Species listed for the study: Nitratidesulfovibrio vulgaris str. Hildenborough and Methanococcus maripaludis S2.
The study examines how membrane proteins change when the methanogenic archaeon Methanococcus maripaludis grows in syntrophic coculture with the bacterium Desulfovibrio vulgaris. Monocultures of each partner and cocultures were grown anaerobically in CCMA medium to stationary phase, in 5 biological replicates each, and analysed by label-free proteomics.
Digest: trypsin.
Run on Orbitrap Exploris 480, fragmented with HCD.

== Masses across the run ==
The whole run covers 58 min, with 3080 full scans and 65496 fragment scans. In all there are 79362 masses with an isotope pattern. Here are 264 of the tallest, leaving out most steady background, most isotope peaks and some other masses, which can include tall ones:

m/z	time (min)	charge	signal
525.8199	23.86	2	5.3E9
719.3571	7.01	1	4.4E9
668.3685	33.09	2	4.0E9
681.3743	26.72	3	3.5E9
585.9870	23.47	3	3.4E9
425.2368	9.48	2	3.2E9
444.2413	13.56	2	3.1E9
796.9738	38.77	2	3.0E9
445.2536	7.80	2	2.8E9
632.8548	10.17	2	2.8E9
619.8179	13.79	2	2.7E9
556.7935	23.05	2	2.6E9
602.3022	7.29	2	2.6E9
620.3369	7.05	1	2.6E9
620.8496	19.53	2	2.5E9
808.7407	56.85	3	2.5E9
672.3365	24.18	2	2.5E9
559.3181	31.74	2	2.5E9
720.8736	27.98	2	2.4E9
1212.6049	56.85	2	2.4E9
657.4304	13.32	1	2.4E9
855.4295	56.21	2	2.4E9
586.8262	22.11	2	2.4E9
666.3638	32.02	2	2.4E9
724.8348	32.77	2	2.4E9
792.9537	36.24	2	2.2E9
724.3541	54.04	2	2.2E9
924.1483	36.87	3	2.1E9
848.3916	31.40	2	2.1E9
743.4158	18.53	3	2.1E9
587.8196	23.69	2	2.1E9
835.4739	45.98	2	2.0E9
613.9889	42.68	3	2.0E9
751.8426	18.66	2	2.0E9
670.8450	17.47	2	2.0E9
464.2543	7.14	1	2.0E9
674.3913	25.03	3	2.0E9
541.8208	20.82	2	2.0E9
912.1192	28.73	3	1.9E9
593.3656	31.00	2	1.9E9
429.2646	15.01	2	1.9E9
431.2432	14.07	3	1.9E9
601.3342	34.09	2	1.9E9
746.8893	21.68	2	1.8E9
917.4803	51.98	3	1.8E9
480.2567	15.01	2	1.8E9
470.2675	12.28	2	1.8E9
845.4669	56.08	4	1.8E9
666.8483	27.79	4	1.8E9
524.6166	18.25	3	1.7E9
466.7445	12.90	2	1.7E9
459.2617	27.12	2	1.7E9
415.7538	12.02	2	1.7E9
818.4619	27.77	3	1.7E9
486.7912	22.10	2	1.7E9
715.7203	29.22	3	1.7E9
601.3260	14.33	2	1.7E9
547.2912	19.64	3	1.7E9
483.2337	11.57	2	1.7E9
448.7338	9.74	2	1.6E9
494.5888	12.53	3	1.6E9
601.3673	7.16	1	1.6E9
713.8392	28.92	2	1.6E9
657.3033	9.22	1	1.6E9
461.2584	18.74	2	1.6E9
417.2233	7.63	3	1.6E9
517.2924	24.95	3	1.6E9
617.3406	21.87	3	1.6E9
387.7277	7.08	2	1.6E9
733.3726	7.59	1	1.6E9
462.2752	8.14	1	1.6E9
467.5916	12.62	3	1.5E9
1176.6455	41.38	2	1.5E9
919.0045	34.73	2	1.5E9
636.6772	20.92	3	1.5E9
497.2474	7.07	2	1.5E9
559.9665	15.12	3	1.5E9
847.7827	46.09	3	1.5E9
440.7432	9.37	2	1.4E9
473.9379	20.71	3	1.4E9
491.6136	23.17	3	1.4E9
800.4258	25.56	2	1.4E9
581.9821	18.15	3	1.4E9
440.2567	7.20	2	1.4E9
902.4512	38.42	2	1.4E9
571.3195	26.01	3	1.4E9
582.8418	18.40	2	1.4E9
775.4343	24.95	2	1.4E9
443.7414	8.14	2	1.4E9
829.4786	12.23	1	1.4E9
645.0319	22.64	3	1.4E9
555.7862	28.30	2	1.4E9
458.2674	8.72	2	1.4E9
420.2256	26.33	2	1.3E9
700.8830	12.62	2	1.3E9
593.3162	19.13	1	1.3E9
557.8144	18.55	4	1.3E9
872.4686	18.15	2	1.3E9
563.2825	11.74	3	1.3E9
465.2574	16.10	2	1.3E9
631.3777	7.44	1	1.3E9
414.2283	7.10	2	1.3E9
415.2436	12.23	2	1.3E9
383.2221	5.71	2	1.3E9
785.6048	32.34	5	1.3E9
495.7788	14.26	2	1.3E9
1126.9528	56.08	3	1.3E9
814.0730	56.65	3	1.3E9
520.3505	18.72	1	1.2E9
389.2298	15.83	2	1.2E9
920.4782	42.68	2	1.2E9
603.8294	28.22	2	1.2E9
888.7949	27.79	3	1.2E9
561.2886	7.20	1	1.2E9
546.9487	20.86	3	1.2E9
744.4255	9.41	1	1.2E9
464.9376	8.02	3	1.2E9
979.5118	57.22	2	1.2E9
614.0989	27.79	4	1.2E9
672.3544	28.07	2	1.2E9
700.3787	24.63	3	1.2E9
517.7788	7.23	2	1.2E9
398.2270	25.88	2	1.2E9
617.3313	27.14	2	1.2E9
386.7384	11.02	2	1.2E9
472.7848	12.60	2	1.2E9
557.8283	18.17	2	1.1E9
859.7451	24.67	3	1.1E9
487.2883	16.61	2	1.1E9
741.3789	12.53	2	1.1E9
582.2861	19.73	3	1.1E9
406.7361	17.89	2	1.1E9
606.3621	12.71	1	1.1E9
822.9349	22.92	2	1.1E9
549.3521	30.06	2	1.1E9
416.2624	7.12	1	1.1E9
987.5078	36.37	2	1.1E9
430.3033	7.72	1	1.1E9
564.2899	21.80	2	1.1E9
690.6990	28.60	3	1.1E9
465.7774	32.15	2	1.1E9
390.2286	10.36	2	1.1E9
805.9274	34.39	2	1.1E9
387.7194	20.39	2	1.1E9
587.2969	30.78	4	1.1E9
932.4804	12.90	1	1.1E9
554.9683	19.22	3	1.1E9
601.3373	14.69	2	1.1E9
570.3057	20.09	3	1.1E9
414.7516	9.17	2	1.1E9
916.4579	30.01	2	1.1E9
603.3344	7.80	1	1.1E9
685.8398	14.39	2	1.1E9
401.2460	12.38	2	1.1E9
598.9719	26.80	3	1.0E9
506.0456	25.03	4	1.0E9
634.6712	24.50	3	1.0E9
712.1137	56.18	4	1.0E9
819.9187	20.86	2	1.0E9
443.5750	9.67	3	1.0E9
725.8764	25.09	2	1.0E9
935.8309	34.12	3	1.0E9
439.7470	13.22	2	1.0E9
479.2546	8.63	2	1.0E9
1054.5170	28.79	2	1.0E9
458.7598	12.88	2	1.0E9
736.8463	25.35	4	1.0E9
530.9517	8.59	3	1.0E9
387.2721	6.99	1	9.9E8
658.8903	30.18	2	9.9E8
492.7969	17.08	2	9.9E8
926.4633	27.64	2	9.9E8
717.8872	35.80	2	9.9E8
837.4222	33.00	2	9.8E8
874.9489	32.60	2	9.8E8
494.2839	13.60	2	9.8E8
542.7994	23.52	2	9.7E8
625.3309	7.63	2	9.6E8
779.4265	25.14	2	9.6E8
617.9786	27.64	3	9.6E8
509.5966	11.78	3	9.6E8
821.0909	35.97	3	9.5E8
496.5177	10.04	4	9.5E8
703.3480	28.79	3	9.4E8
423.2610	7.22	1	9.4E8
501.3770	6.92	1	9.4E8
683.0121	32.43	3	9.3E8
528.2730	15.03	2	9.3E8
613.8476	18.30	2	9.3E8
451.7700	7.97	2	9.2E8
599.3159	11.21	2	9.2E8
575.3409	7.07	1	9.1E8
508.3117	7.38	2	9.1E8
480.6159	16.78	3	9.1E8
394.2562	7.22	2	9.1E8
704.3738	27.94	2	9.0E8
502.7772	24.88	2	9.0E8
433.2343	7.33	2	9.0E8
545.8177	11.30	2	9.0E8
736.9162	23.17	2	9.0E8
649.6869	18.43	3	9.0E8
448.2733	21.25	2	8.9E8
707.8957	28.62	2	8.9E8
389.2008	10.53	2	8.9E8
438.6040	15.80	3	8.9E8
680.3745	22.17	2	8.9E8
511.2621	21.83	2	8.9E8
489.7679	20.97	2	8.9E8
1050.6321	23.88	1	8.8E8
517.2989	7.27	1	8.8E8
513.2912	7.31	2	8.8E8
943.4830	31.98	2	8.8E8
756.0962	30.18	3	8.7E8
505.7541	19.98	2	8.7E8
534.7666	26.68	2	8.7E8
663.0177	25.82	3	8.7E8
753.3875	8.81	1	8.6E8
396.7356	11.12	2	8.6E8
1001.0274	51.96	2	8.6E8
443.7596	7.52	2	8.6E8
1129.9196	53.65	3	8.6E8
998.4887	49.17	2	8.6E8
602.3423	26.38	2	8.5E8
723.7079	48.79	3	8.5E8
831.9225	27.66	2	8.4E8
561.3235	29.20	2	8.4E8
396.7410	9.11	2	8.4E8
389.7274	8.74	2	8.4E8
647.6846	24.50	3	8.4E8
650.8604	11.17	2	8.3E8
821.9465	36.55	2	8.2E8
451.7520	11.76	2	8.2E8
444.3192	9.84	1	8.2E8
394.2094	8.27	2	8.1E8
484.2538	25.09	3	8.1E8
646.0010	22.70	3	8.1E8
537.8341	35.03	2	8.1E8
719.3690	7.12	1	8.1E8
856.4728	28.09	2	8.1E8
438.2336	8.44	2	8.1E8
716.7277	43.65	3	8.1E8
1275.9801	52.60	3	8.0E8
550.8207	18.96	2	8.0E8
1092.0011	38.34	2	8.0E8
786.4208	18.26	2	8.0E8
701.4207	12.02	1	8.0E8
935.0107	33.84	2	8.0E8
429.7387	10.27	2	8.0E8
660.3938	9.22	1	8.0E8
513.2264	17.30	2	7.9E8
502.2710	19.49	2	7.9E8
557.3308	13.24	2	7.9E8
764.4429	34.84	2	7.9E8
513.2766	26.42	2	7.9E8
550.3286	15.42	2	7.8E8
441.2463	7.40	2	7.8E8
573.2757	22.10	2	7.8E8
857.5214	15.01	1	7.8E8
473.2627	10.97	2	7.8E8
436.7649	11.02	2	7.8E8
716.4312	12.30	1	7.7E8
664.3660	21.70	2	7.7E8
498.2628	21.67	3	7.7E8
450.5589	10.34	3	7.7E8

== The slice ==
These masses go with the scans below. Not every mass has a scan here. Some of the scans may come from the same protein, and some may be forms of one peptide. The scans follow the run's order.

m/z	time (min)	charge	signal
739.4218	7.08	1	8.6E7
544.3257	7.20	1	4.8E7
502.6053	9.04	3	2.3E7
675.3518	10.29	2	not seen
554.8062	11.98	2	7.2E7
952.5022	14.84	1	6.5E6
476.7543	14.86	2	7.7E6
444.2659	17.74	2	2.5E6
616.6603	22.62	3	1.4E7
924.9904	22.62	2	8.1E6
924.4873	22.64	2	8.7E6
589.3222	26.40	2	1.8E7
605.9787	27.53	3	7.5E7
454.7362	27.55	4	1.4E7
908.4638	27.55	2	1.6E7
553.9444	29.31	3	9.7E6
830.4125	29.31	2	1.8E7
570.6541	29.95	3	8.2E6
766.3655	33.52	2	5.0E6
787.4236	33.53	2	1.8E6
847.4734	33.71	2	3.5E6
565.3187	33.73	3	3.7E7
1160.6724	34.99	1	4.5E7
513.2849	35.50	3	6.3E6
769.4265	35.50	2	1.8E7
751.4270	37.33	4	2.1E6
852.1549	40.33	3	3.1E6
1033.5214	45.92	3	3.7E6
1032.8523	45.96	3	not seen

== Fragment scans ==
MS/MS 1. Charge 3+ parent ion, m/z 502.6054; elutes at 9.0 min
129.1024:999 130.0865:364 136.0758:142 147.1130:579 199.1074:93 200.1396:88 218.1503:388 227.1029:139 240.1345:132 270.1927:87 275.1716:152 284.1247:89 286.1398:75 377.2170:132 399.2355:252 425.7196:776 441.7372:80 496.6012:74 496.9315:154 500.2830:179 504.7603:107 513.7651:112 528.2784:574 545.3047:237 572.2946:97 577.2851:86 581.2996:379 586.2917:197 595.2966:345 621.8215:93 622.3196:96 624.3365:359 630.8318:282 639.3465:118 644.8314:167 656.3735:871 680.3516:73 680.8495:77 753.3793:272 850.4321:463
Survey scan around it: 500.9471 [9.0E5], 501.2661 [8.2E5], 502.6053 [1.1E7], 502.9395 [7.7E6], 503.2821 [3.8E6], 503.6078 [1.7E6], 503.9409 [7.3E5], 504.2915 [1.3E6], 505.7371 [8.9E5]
Peak identities:
129.1024  y1-H2O+
130.0865  y1-NH3+
136.0758  imm Y
147.1130  y1+
199.1074  internal-PE-CO
200.1396  y2-H2O+
218.1503  y2+
227.1029  internal-PE
270.1927  b2+
284.1247  internal-PEG
377.2170  b6++
399.2355  b3+
425.7196  y8++
441.7372  b7++
496.6012  precursor-H2O+++
496.9315  precursor-NH3+++
500.2830  a4+
504.7603  b9-H2O++
513.7651  b9++
528.2784  b4+
586.2917  b10-H2O++
595.2966  b10++
624.3365  y6+
639.3465  b5-NH3+
644.8314  b11++
656.3735  b5+
680.3516  b12++
680.8495  b12++ iso1
753.3793  y7+
850.4321  y8+
Best candidate: RIEEKPEGSYVAK, probability 99%

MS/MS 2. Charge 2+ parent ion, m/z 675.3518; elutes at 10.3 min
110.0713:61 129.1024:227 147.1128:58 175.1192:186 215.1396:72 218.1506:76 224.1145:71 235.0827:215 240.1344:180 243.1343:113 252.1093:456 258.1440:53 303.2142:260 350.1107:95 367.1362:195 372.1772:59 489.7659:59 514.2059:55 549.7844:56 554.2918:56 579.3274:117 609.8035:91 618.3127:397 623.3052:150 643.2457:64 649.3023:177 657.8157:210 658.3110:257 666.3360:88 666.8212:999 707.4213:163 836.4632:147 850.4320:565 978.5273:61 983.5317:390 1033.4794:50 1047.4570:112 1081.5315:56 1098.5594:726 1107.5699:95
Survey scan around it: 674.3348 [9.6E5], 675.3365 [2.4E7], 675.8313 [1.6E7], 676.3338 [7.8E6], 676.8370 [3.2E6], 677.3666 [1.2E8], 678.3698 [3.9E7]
Relative to scan 1, this peptide measures about 156.11 Da lighter. Recurring here: scan 1's y1+, y2+ and y8+. Shifted by that mass: that scan's b3+ to 243.1343 (b2+ here), b4+ to 372.1772 (b3+ here).
Peak identities:
129.1024  y1-H2O+
147.1128  y1+
215.1396  a2+
218.1506  y2+
243.1343  b2+
372.1772  b3+
489.7659  y9++
554.2918  y10++
609.8035  y11-H2O++
850.4320  y8+
978.5273  y9+
1033.4794  b9+
1107.5699  y10+
Best candidate: IEEKPEGSYVAK, probability 99%
Looks chimeric with: NHDFEKFEKR (2+), giving y1+ 175.1192, b2+ 252.1093, y2+ 303.2142, b3+ 367.1362, b4+ 514.2059, y4+ 579.3274, b5+ 643.2457, y5+ 707.4213, y6+ 836.4632, y7+ 983.5317, b8+ 1047.4570, y8+ 1098.5594

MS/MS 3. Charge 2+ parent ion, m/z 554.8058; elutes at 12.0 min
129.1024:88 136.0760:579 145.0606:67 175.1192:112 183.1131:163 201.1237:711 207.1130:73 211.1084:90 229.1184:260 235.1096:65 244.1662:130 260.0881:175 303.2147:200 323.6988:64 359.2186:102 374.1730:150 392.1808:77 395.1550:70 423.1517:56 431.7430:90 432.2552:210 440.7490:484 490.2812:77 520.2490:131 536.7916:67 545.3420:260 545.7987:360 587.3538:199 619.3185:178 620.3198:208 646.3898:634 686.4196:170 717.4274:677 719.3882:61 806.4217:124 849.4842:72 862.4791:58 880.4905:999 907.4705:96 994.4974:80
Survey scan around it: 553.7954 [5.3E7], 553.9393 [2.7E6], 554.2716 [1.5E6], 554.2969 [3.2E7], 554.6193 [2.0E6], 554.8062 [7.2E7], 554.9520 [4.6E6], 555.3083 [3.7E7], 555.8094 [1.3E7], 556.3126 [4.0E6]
Peak identities:
136.0760  imm Y
175.1192  y1+
201.1237  a2+
207.1130  internal-YA-CO
211.1084  b2-H2O+
229.1184  b2+
235.1096  internal-YA
303.2147  y2+
323.6988  y5++
359.2186  y6++
374.1730  b3-H2O+
392.1808  b3+
431.7430  y7-H2O++
432.2552  y3+
440.7490  y7++
490.2812  y8++
545.3420  y4+
545.7987  precursor-H2O++
646.3898  y5+
717.4274  y6+
862.4791  y7-H2O+
880.4905  y7+
Best candidate: EVYATIEKR, probability 99%

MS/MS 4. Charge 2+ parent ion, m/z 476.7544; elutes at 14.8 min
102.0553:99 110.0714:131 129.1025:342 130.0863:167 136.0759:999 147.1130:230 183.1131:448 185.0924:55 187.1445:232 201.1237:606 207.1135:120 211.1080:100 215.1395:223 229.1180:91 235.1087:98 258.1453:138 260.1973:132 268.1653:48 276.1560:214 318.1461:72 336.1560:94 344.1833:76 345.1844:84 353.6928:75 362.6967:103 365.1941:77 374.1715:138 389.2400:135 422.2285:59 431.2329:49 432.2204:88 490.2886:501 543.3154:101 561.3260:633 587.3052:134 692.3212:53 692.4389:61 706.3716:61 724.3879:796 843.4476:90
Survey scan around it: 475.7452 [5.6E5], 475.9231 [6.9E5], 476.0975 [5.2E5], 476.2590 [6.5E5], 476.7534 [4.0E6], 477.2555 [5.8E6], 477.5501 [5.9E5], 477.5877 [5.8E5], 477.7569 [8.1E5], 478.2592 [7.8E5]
Against scan 3, the neutral mass is about 156.10 Da lighter. The peaks in common include that scan's b2+. Moved by the same mass: that scan's y2+ to 147.1130 (y1+ here), y3+ to 276.1560 (y2+ here), y4+ to 389.2400 (y3+ here), y5+ to 490.2886 (y4+ here), y6+ to 561.3260 (y5+ here).
Peak identities:
102.0553  a1+
129.1025  y1-H2O+
130.0863  y1-NH3+
136.0759  imm Y
147.1130  y1+
187.1445  internal-TI-CO
201.1237  a2+
207.1135  internal-YA-CO
211.1080  b2-H2O+
215.1395  internal-TI
229.1180  b2+
235.1087  internal-YA
258.1453  y2-H2O+
276.1560  y2+
318.1461  internal-YAT-H2O
336.1560  internal-YAT
344.1833  internal-TIE
353.6928  y6-H2O++
362.6967  y6++
374.1715  b3-H2O+
389.2400  y3+
490.2886  y4+
543.3154  y5-H2O+
561.3260  y5+
706.3716  y6-H2O+
724.3879  y6+
Best candidate: EVYATIEK, probability 99%

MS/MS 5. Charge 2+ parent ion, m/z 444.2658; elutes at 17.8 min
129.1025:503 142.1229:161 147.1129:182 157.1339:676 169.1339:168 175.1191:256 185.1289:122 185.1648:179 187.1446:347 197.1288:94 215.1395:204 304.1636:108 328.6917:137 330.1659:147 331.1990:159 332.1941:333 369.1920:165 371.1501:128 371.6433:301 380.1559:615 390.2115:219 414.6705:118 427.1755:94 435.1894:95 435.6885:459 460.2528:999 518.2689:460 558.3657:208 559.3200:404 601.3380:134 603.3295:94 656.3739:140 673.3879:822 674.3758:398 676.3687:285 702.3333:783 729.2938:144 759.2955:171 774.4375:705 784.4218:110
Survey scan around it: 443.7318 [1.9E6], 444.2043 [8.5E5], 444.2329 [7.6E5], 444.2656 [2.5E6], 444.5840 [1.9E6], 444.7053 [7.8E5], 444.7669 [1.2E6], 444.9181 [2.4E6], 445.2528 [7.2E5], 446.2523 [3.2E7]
Peak identities:
129.1025  y1-H2O+
147.1129  y1+
187.1446  a2+
197.1288  b2-H2O+
215.1395  b2+
330.1659  b3+
332.1941  y3+
558.3657  y5+
673.3879  y6+
774.4375  y7+
Best candidate: LTDIIGQK, probability 85%

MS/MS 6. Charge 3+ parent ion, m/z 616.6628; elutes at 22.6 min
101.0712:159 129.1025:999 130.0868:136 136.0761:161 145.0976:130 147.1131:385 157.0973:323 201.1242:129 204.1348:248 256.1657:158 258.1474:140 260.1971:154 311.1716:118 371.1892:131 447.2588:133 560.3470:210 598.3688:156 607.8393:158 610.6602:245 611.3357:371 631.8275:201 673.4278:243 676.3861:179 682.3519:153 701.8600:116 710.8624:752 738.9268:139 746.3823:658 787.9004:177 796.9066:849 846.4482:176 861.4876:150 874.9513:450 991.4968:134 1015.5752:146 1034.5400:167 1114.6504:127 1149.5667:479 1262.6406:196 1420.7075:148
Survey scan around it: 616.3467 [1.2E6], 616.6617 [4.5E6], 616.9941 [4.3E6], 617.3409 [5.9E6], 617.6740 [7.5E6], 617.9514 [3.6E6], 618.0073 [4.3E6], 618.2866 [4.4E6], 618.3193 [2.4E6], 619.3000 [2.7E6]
Peak identities:
129.1025  a2+
130.0868  y1-NH3+
147.1131  y1+
157.0973  b2+
201.1242  internal-VT
256.1657  b3+
258.1474  internal-GVT
260.1971  y2+
610.6602  precursor-H2O+++
631.8275  y11++
676.3861  y6+
682.3519  y12++
701.8600  y13-H2O++
710.8624  y13++
746.3823  y14++
787.9004  y15-H2O++
796.9066  y15++
874.9513  y17++
1034.5400  y9+
1149.5667  y10+
1262.6406  y11+
1420.7075  y13+
Best candidate: VGVTAGTIDDDKSSELLK, probability 99%
Looks chimeric with: QSGTAYKVDVQLLKDGK (3+), giving y2+ 204.1348, y4+ 447.2588, y6+ 673.4278, y9+ 1015.5752, y10+ 1114.6504

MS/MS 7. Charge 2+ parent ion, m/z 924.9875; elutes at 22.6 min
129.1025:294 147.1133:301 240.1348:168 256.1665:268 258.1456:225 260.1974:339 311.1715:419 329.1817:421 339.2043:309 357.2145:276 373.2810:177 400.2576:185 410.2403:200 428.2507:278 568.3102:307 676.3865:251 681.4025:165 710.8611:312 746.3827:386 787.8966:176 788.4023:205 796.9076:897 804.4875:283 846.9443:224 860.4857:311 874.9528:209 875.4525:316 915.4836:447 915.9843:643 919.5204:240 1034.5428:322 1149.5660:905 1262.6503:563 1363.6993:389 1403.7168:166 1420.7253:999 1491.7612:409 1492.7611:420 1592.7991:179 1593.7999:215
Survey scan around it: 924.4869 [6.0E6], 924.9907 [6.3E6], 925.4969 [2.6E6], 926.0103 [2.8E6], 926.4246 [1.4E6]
Peak identities:
129.1025  a2+
147.1133  y1+
240.1348  internal-GVT-H2O
256.1665  b3+
258.1456  internal-GVT
260.1974  y2+
329.1817  internal-GVTA
339.2043  b4-H2O+
357.2145  b4+
373.2810  y3+
400.2576  a5+
410.2403  b5-H2O+
428.2507  b5+
568.3102  b7-H2O+
676.3865  y6+
710.8611  y13++
746.3827  y14++
787.8966  y15-H2O++
788.4023  y15-H2O++ iso1
796.9076  y15++
804.4875  y7+
874.9528  y17++
875.4525  y17++ iso1
915.4836  precursor-H2O++
915.9843  precursor-H2O++ iso1
919.5204  y8+
1034.5428  y9+
1149.5660  y10+
1262.6503  y11+
1363.6993  y12+
1420.7253  y13+
1491.7612  y14+
1492.7611  y14+ iso1
1592.7991  y15+
1593.7999  y15+ iso1
Best candidate: VGVTAGTIDDDKSSELLK isolated at M+1, probability 99%

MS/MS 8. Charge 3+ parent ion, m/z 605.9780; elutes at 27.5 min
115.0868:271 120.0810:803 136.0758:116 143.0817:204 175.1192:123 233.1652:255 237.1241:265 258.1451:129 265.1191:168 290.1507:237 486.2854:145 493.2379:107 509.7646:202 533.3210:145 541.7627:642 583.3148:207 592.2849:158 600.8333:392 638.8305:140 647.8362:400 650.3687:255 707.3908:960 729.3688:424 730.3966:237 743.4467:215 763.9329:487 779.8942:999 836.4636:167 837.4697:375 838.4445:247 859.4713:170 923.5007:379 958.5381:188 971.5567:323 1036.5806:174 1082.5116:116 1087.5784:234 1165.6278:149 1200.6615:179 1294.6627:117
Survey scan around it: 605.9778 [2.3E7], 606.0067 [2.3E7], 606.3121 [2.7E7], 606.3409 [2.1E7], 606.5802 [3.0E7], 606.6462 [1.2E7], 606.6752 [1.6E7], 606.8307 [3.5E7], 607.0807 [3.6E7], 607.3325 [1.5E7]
Peak identities:
120.0810  imm F
136.0758  imm Y
175.1192  y1+
258.1451  b3+
583.3148  y9++
638.8305  y10-H2O++
647.8362  y10++
729.3688  y11++
779.8942  y12++
836.4636  y6+
923.5007  y7+
1036.5806  y8+
1165.6278  y9+
1294.6627  y10+
Best candidate: SGITYEELSEEFKKR, probability 99%
Looks chimeric with: AAFLNVIEVESKDRPK (3+), giving b2+ 143.0817, b3+ 290.1507, y8+ 958.5381, y9+ 1087.5784, y10+ 1200.6615

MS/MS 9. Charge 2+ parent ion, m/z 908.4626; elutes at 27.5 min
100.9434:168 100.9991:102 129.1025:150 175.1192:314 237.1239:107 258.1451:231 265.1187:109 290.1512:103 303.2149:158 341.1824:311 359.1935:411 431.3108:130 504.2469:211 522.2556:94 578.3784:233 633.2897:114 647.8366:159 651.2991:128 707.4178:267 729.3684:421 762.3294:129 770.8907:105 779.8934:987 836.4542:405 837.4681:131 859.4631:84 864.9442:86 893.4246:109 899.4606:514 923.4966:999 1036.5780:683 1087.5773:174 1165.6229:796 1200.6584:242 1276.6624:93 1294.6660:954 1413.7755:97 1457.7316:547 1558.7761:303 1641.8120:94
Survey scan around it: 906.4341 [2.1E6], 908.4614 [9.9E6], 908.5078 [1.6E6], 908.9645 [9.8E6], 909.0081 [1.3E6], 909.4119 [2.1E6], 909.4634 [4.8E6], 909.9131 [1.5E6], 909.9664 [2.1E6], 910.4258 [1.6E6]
Same neutral mass as scan 8, in a different charge state and at about the same time. Shared peaks include that scan's y1+, y7+, y8+, y9+, y10+, y10++, y11++ and y12++.
Peak identities:
175.1192  y1+
237.1239  internal-TY-CO
258.1451  b3+
265.1187  internal-TY
303.2149  y2+
341.1824  b4-H2O+
359.1935  b4+
431.3108  y3+
504.2469  b5-H2O+
522.2556  b5+
578.3784  y4+
633.2897  b6-H2O+
647.8366  y10++
651.2991  b6+
707.4178  y5+
729.3684  y11++
762.3294  b7-H2O+
770.8907  y12-H2O++
779.8934  y12++
864.9442  y14++
893.4246  b8+
899.4606  precursor-H2O++
923.4966  y7+
1036.5780  y8+
1165.6229  y9+
1276.6624  y10-H2O+
1294.6660  y10+
1457.7316  y11+
1558.7761  y12+
1641.8120  b14+
Best candidate: SGITYEELSEEFKKR, probability 99%

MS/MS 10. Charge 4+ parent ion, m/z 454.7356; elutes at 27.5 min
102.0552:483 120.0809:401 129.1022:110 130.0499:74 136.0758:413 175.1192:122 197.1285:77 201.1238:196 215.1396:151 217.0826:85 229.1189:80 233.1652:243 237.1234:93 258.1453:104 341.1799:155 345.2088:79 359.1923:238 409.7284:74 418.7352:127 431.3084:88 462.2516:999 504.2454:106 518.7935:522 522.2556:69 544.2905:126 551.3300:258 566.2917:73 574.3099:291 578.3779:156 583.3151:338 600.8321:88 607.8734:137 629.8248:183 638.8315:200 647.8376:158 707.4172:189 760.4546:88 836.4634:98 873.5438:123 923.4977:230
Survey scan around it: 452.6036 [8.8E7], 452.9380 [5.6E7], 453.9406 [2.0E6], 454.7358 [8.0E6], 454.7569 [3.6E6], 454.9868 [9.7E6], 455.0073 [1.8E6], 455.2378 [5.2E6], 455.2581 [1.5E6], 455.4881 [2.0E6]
Same neutral mass as scan 8, in a different charge state and at about the same time. Recurring here: scan 8's b3+, y1+, y6+, y7+, y9++ and y10++.
Peak identities:
102.0552  imm E
120.0809  imm F
136.0758  imm Y
175.1192  y1+
197.1285  internal-IT-H2O
201.1238  internal-LS
215.1396  internal-IT
217.0826  internal-SE
258.1453  b3+
341.1799  b4-H2O+
345.2088  y5-H2O++
359.1923  b4+
409.7284  y6-H2O++
418.7352  y6++
431.3084  y3+
462.2516  y7++
504.2454  b5-H2O+
518.7935  y8++
522.2556  b5+
574.3099  y9-H2O++
578.3779  y4+
583.3151  y9++
638.8315  y10-H2O++
647.8376  y10++
707.4172  y5+
836.4634  y6+
923.4977  y7+
Best candidate: SGITYEELSEEFKKR, probability 99%

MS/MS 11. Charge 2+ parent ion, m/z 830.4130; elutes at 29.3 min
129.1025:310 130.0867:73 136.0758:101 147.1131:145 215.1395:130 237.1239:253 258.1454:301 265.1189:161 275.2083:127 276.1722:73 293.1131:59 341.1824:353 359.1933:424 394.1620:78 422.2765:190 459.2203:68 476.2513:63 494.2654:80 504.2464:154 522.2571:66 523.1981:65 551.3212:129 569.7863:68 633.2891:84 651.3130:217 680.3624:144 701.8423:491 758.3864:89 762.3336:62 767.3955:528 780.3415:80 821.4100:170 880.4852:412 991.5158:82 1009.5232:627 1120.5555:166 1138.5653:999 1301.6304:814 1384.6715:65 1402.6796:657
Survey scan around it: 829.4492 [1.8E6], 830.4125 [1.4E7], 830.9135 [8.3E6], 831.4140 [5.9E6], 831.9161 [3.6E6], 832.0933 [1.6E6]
Relative to scan 9, this peptide measures about 156.10 Da lighter. Recurring here: that scan's b3+, b4+ and b5+. Moved by the same mass: scan 9's y2+ to 147.1131 (y1+ here), y3+ to 275.2083 (y2+ here), y4+ to 422.2765 (y3+ here), y5+ to 551.3212 (y4+ here), y7+ to 767.3955 (y6+ here).
Peak identities:
129.1025  y1-H2O+
130.0867  y1-NH3+
136.0758  imm Y
147.1131  y1+
215.1395  internal-IT
237.1239  internal-TY-CO
258.1454  b3+
265.1189  internal-TY
275.2083  y2+
276.1722  internal-FK
293.1131  internal-YE
341.1824  b4-H2O+
359.1933  b4+
394.1620  internal-TYE
422.2765  y3+
494.2654  a5+
504.2464  b5-H2O+
522.2571  b5+
551.3212  y4+
569.7863  y9++
633.2891  b6-H2O+
651.3130  y10++
680.3624  y5+
701.8423  y11++
758.3864  y12++
762.3336  b7-H2O+
767.3955  y6+
780.3415  b7+
821.4100  precursor-H2O++
880.4852  y7+
991.5158  y8-H2O+
1009.5232  y8+
1120.5555  y9-H2O+
1138.5653  y9+
1301.6304  y10+
1384.6715  y11-H2O+
1402.6796  y11+
Best candidate: SGITYEELSEEFKK, probability 99%

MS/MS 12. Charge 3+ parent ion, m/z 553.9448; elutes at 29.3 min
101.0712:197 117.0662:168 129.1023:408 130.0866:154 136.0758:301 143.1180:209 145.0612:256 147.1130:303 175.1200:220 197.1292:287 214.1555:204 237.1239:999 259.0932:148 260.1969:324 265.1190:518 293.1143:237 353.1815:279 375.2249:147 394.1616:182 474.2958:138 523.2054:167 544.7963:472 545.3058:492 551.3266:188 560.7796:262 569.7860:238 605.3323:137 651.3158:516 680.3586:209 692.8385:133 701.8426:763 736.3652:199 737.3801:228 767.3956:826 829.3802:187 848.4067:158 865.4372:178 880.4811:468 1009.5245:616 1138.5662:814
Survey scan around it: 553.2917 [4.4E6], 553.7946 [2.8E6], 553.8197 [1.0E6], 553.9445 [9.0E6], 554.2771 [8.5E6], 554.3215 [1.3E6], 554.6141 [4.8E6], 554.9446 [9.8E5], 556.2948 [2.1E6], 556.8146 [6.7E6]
Same neutral mass as scan 11, at another charge and at about the same time. The peaks in common include scan 11's y5+, y6+, y7+, y8+, y9+, y9++, y10++ and y11++.
Peak identities:
117.0662  a2+
129.1023  y1-H2O+
130.0866  y1-NH3+
136.0758  imm Y
145.0612  b2+
147.1130  y1+
237.1239  internal-TY-CO
259.0932  internal-EE
265.1190  internal-TY
293.1143  internal-YE
394.1616  internal-TYE
523.2054  internal-TYEE
560.7796  y9-H2O++
569.7860  y9++
651.3158  y10++
680.3586  y5+
692.8385  y11-H2O++
701.8426  y11++
767.3956  y6+
880.4811  y7+
1009.5245  y8+
1138.5662  y9+
Best candidate: SGITYEELSEEFKK, probability 99%

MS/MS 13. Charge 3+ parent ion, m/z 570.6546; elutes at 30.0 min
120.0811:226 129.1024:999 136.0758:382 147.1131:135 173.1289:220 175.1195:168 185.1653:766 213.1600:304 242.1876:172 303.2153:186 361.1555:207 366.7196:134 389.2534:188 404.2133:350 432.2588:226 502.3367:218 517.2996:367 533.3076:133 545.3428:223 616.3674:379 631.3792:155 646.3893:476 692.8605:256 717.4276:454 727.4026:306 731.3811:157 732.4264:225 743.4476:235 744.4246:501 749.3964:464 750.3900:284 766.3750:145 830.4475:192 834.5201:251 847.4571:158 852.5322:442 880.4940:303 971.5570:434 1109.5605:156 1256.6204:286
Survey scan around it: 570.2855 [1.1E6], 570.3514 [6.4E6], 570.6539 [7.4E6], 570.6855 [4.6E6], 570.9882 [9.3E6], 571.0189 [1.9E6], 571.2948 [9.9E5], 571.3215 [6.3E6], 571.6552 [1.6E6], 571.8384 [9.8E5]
Relative to scan 3, the neutral mass is about 601.34 Da heavier. Shared peaks include scan 3's y1+, y2+, y3+, y4+, y5+, y6+ and y7+. Moved by the same mass: scan 3's b2+ to 830.4475 (b7+ here).
Peak identities:
136.0758  imm Y
175.1195  y1+
303.2153  y2+
361.1555  b3+
432.2588  y3+
545.3428  y4+
646.3893  y5+
717.4276  y6+
731.3811  b6+
830.4475  b7+
880.4940  y7+
Best candidate: M(+15.99)NVLKEVYATIEKR, probability 90%
Looks chimeric with: LVLKFDFDTEINKK (3+), giving y1+ 147.1131, b2+ 213.1600, y3+ 389.2534, y4+ 502.3367, y5+ 631.3792, y6+ 732.4264, y7+ 847.4571, y10+ 1256.6204

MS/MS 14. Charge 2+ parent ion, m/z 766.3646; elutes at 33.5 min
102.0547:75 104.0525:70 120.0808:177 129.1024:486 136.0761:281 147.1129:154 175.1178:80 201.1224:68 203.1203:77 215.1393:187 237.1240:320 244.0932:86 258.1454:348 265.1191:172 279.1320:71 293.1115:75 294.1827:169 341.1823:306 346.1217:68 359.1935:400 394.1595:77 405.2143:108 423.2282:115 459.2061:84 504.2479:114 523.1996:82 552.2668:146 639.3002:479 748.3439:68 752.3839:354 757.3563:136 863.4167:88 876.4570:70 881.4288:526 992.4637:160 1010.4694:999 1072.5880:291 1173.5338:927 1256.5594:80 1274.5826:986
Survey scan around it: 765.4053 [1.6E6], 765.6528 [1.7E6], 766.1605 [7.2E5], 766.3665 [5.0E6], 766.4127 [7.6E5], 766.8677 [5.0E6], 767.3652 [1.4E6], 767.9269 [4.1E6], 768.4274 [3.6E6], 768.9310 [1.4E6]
Compared with scan 11, the neutral mass is about 128.10 Da lighter. Recurring here: that scan's b3+, b4+ and y1+. Shifted by that mass: that scan's y3+ to 294.1827 (y2+ here), y4+ to 423.2282 (y3+ here), y5+ to 552.2668 (y4+ here), y6+ to 639.3002 (y5+ here), y7+ to 752.3839 (y6+ here).
Peak identities:
102.0547  imm E
120.0808  imm F
129.1024  y1-H2O+
136.0761  imm Y
147.1129  y1+
201.1224  internal-LS
215.1393  internal-IT
237.1240  internal-TY-CO
258.1454  b3+
265.1191  internal-TY
293.1115  internal-YE
294.1827  y2+
341.1823  b4-H2O+
359.1935  b4+
394.1595  internal-TYE
405.2143  y3-H2O+
423.2282  y3+
459.2061  internal-EELS
504.2479  b5-H2O+
552.2668  y4+
639.3002  y5+
752.3839  y6+
757.3563  precursor-H2O++
863.4167  y7-H2O+
881.4288  y7+
992.4637  y8-H2O+
1010.4694  y8+
1173.5338  y9+
1274.5826  y10+
Best candidate: SGITYEELSEEFK, probability 99%

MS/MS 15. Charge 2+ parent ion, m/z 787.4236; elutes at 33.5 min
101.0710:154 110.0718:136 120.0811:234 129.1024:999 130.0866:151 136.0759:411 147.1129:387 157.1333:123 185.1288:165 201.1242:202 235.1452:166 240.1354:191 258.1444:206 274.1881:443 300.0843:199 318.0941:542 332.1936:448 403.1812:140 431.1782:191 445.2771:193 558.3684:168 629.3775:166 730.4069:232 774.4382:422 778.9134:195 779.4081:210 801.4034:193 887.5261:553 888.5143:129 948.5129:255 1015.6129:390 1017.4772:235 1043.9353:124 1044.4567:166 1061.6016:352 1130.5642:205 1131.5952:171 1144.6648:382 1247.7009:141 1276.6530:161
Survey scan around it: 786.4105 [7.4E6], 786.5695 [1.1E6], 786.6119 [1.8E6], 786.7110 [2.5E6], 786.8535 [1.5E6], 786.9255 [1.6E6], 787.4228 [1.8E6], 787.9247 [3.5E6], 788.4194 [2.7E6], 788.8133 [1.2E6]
Relative to scan 5, this peptide measures about 686.32 Da heavier. Recurring here: that scan's y1+, y3+, y5+ and y7+.
Peak identities:
101.0710  imm Q
129.1024  y1-H2O+
130.0866  y1-NH3+
147.1129  y1+
258.1444  y2-NH3+
300.0843  b3-NH3+
332.1936  y3+
445.2771  y4+
558.3684  y5+
629.3775  y11++
774.4382  y7+
778.9134  precursor-NH3++
779.4081  precursor-NH3++ iso1
887.5261  y8+
1015.6129  y9+
1144.6648  y10+
Best candidate: DSNIEKLTDIIGQK, probability 90%

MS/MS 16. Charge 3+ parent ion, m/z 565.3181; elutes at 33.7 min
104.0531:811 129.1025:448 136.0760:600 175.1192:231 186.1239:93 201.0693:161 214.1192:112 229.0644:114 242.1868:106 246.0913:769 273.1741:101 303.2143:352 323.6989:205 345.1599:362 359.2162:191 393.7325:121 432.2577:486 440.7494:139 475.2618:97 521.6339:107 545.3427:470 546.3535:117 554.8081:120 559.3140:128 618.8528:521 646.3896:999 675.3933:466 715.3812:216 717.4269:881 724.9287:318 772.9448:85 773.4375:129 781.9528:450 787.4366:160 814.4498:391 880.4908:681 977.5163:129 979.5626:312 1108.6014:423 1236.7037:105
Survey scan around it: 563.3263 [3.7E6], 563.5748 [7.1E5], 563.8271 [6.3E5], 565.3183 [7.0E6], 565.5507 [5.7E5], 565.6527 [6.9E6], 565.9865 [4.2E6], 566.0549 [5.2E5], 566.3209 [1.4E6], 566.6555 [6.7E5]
Against scan 13, the neutral mass is about 16.01 Da lighter. Shared peaks include scan 13's y1+, y2+, y3+, y4+, y5+, y6+ and y7+. Moved by the same mass: that scan's b6+ to 715.3812, b7+ to 814.4498.
Peak identities:
104.0531  imm M
136.0760  imm Y
175.1192  y1+
186.1239  internal-NV-CO
214.1192  internal-NV
229.0644  b2-NH3+
242.1868  internal-LK
246.0913  b2+
273.1741  y4++
303.2143  y2+
323.6989  y5++
345.1599  b3+
359.2162  y6++
432.2577  y3+
440.7494  y7++
521.6339  y13+++
545.3427  y4+
554.8081  y9++
559.3140  precursor-H2O+++
618.8528  y10++
646.3896  y5+
675.3933  y11++
715.3812  b6+
717.4269  y6+
724.9287  y12++
772.9448  y13-H2O++
773.4375  y13-NH3++
781.9528  y13++
814.4498  b7+
880.4908  y7+
977.5163  b8+
979.5626  y8+
1108.6014  y9+
1236.7037  y10+
Best candidate: MNVLKEVYATIEKR, probability 99%

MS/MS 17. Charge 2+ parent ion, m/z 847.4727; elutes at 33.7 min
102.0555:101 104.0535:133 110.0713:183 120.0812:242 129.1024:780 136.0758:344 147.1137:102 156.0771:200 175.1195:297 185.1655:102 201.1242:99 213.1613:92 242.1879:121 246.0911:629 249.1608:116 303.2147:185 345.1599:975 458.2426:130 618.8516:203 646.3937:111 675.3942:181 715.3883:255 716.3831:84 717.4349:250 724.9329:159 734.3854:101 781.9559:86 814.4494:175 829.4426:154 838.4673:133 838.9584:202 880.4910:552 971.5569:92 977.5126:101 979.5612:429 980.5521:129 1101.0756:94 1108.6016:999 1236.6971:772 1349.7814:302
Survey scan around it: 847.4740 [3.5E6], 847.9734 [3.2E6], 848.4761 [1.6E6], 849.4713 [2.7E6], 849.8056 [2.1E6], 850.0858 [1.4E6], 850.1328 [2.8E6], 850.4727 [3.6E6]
The same neutral mass as scan 16, in a different charge state and at about the same time. The peaks in common include that scan's y7+, y8+, y9+, y10+, y10++, y11++, y12++ and y13++.
Peak identities:
102.0555  imm E
104.0535  imm M
136.0758  imm Y
175.1195  y1+
185.1655  internal-VL-CO
213.1613  internal-VL
242.1879  internal-LK
246.0911  b2+
303.2147  y2+
345.1599  b3+
458.2426  b4+
618.8516  y10++
646.3937  y5+
675.3942  y11++
715.3883  b6+
724.9329  y12++
781.9559  y13++
814.4494  b7+
838.4673  precursor-H2O++
838.9584  precursor-NH3++
880.4910  y7+
977.5126  b8+
979.5612  y8+
1108.6016  y9+
1236.6971  y10+
1349.7814  y11+
Best candidate: MNVLKEVYATIEKR, probability 99%

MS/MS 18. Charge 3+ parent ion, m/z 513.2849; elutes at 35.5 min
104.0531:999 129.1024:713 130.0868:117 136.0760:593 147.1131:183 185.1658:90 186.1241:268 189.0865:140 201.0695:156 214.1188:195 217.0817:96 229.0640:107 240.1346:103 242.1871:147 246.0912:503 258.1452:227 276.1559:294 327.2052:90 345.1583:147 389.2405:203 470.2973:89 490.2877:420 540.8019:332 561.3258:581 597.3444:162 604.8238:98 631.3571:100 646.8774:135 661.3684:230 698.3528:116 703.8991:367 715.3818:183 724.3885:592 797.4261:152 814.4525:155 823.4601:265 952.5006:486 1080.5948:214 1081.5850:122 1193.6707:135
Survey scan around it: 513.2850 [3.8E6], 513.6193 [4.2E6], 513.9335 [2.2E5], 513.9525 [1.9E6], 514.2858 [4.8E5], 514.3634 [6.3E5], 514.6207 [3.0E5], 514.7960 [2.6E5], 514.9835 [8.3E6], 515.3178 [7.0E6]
Relative to scan 17, this peptide measures about 156.10 Da lighter. The peaks in common include that scan's b2+, b3+, b6+ and b7+. Moved by the same mass: scan 17's y2+ to 147.1131 (y1+ here), y5+ to 490.2877 (y4+ here), y7+ to 724.3885 (y6+ here), y8+ to 823.4601 (y7+ here), y9+ to 952.5006 (y8+ here).
Peak identities:
104.0531  imm M
129.1024  y1-H2O+
130.0868  y1-NH3+
136.0760  imm Y
147.1131  y1+
186.1241  internal-NV-CO
214.1188  internal-NV
229.0640  b2-NH3+
242.1871  internal-LK
246.0912  b2+
258.1452  y2-H2O+
276.1559  y2+
327.2052  internal-NVL
345.1583  b3+
389.2405  y3+
470.2973  internal-VLKE
490.2877  y4+
540.8019  y9++
561.3258  y5+
597.3444  y10++
646.8774  y11++
698.3528  b6-NH3+
703.8991  y12++
715.3818  b6+
724.3885  y6+
797.4261  b7-NH3+
814.4525  b7+
823.4601  y7+
952.5006  y8+
1080.5948  y9+
1193.6707  y10+
Best candidate: MNVLKEVYATIEK, probability 99%

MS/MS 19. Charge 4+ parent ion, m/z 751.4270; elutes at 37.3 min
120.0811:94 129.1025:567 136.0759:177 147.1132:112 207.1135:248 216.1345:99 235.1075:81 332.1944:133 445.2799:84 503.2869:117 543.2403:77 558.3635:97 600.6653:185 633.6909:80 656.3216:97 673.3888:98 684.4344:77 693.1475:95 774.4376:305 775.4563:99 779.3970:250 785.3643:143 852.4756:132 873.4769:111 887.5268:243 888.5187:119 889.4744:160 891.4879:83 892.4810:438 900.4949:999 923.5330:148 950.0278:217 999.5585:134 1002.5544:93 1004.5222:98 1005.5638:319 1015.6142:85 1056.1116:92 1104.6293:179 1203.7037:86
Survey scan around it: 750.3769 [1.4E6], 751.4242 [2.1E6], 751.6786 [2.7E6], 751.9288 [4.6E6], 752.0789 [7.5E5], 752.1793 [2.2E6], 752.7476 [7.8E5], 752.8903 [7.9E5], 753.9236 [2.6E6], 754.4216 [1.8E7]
Relative to scan 5, the neutral mass is about 2115.16 Da heavier. The peaks in common include that scan's y1+, y3+, y5+, y6+ and y7+.
Peak identities:
129.1025  y1-H2O+
136.0759  imm Y
147.1132  y1+
207.1135  a2+
216.1345  internal-SK
235.1075  b2+
332.1944  y3+
445.2799  y4+
503.2869  b9++
543.2403  internal-PKDSD
558.3635  y5+
600.6653  y16+++
633.6909  y17+++
673.3888  y6+
774.4376  y7+
779.3970  b7+
873.4769  b16++
887.5268  y8+
891.4879  y16-H2O++
892.4810  b8+
900.4949  y16++
923.5330  y25+++
950.0278  y17++
999.5585  y18++
1005.5638  b9+
1015.6142  y9+
1056.1116  y19++
1104.6293  b10+
1203.7037  b11+
Best candidate: AYSKTDIILVVPKDSDIEKLTDIIGQK, probability 99%

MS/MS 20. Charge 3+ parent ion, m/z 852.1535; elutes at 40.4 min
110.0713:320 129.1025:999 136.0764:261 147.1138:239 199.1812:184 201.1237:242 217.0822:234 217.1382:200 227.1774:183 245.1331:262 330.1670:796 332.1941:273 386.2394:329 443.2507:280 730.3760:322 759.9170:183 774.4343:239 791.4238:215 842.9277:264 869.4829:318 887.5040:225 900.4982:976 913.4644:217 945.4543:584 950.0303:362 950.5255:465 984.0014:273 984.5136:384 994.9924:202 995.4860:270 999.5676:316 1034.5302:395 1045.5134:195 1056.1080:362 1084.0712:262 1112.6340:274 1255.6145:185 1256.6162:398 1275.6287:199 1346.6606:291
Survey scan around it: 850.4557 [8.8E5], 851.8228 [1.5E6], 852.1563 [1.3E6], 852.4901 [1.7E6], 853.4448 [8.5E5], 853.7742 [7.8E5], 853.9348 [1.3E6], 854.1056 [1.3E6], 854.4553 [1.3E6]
Peak identities:
129.1025  y1-H2O+
147.1138  y1+
217.0822  b2+
330.1670  b3+
332.1941  y3+
443.2507  b4+
774.4343  y7+
900.4982  y16++
950.0303  y17++
950.5255  y17++ iso1
999.5676  y18++
1056.1080  y19++
1112.6340  y20++
Best candidate: TDIILVVPKDSDIEKLTDIIGQK isolated at M+1, probability 90%

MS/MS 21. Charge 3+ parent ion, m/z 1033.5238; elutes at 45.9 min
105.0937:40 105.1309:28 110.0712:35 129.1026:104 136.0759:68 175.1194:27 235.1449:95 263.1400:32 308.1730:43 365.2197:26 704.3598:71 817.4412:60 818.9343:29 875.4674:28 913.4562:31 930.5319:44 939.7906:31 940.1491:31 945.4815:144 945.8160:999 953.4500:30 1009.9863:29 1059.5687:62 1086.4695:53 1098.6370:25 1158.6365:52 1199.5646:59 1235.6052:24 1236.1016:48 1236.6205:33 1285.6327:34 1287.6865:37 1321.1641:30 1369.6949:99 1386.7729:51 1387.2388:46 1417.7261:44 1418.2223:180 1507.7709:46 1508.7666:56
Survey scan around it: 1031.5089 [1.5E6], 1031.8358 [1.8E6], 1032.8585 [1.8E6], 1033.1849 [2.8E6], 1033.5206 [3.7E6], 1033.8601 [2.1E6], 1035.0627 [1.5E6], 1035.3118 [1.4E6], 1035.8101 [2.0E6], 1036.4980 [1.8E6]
Peak identities:
136.0759  imm Y
175.1194  y1+
235.1449  a2+
263.1400  b2+
365.2197  internal-VPPA
704.3598  y6+
817.4412  y7+
913.4562  y24+++
930.5319  y8+
1059.5687  y9+
1158.6365  y10+
1236.1016  y21++
1285.6327  y22++
1287.6865  y11+
1321.1641  y23++
1369.6949  y24++
1418.2223  y25++
1507.7709  y13+
1508.7666  y13+ iso1
Best candidate: YVPPAVYEEN(+0.98)GELKGYEVELISEIAER isolated at M+1, probability 90%

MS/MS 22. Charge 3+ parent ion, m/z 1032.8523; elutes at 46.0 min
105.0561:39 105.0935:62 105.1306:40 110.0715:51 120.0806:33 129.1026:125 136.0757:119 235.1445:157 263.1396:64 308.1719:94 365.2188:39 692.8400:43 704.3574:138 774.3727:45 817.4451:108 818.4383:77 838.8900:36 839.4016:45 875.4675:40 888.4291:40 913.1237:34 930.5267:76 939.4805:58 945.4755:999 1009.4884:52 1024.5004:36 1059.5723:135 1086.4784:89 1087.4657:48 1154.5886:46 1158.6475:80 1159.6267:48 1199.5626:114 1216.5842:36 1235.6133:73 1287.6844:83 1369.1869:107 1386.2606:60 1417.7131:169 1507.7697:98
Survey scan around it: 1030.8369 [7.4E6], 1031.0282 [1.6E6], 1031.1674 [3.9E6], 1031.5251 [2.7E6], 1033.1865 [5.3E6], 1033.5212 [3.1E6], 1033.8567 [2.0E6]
Peak identities:
136.0757  imm Y
235.1445  a2+
263.1396  b2+
365.2188  internal-VPPA
704.3574  y6+
817.4451  y7+
818.4383  y14++
913.1237  y24+++
930.5267  y8+
945.4755  y25+++
1059.5723  y9+
1158.6475  y10+
1235.6133  y21++
1287.6844  y11+
1369.1869  y24++
1417.7131  y25++
1507.7697  y13+
Best candidate: YVPPAVYEENGELKGYEVELISEIAER, probability 90%

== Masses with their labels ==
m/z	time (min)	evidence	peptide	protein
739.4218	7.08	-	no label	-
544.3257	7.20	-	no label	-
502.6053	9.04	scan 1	RIEEKPEGSYVAK	hisE
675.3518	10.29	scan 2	IEEKPEGSYVAK	hisE
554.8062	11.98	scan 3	EVYATIEKR	hisE
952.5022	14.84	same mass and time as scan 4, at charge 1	EVYATIEK	hisE
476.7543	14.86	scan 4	EVYATIEK	hisE
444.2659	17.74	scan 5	LTDIIGQK	yqiX
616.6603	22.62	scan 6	VGVTAGTIDDDKSSELLK	yqiX
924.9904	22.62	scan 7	VGVTAGTIDDDKSSELLK isolated at M+1	yqiX
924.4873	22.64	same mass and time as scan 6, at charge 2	VGVTAGTIDDDKSSELLK	yqiX
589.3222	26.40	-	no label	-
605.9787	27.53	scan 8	SGITYEELSEEFKKR	hisE
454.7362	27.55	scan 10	SGITYEELSEEFKKR	hisE
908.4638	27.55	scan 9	SGITYEELSEEFKKR	hisE
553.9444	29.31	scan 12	SGITYEELSEEFKK	hisE
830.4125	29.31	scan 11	SGITYEELSEEFKK	hisE
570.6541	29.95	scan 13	M(+15.99)NVLKEVYATIEKR	hisE
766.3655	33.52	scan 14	SGITYEELSEEFK	hisE
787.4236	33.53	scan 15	DSNIEKLTDIIGQK	a variant or close relative of yqiX
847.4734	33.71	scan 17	MNVLKEVYATIEKR	hisE
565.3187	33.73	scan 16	MNVLKEVYATIEKR	hisE
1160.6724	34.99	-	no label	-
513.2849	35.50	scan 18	MNVLKEVYATIEK	hisE
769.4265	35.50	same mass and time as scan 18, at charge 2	MNVLKEVYATIEK	hisE
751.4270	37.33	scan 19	AYSKTDIILVVPKDSDIEKLTDIIGQK	yqiX
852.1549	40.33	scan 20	TDIILVVPKDSDIEKLTDIIGQK isolated at M+1	yqiX
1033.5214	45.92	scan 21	YVPPAVYEEN(+0.98)GELKGYEVELISEIAER isolated at M+1	yqiX
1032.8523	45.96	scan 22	YVPPAVYEENGELKGYEVELISEIAER	yqiX

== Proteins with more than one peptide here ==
- Scans 1, 2, 3, 4, 8, 9, 10, 11, 12, 13, 14, 16, 17 and 18: 9 peptides of Phosphoribosyl-ATP pyrophosphatase (hisE, P62348). These scans cover residues 1-26 and 80-94 of its 96 residues.
- Scans 5, 6, 7, 15, 19, 20, 21 and 22: 6 peptides of Solute-binding protein/glutamate receptor:Bacterial extracellular solute-binding protein, family 3 (yqiX, Q6LWS4) or of its close relatives.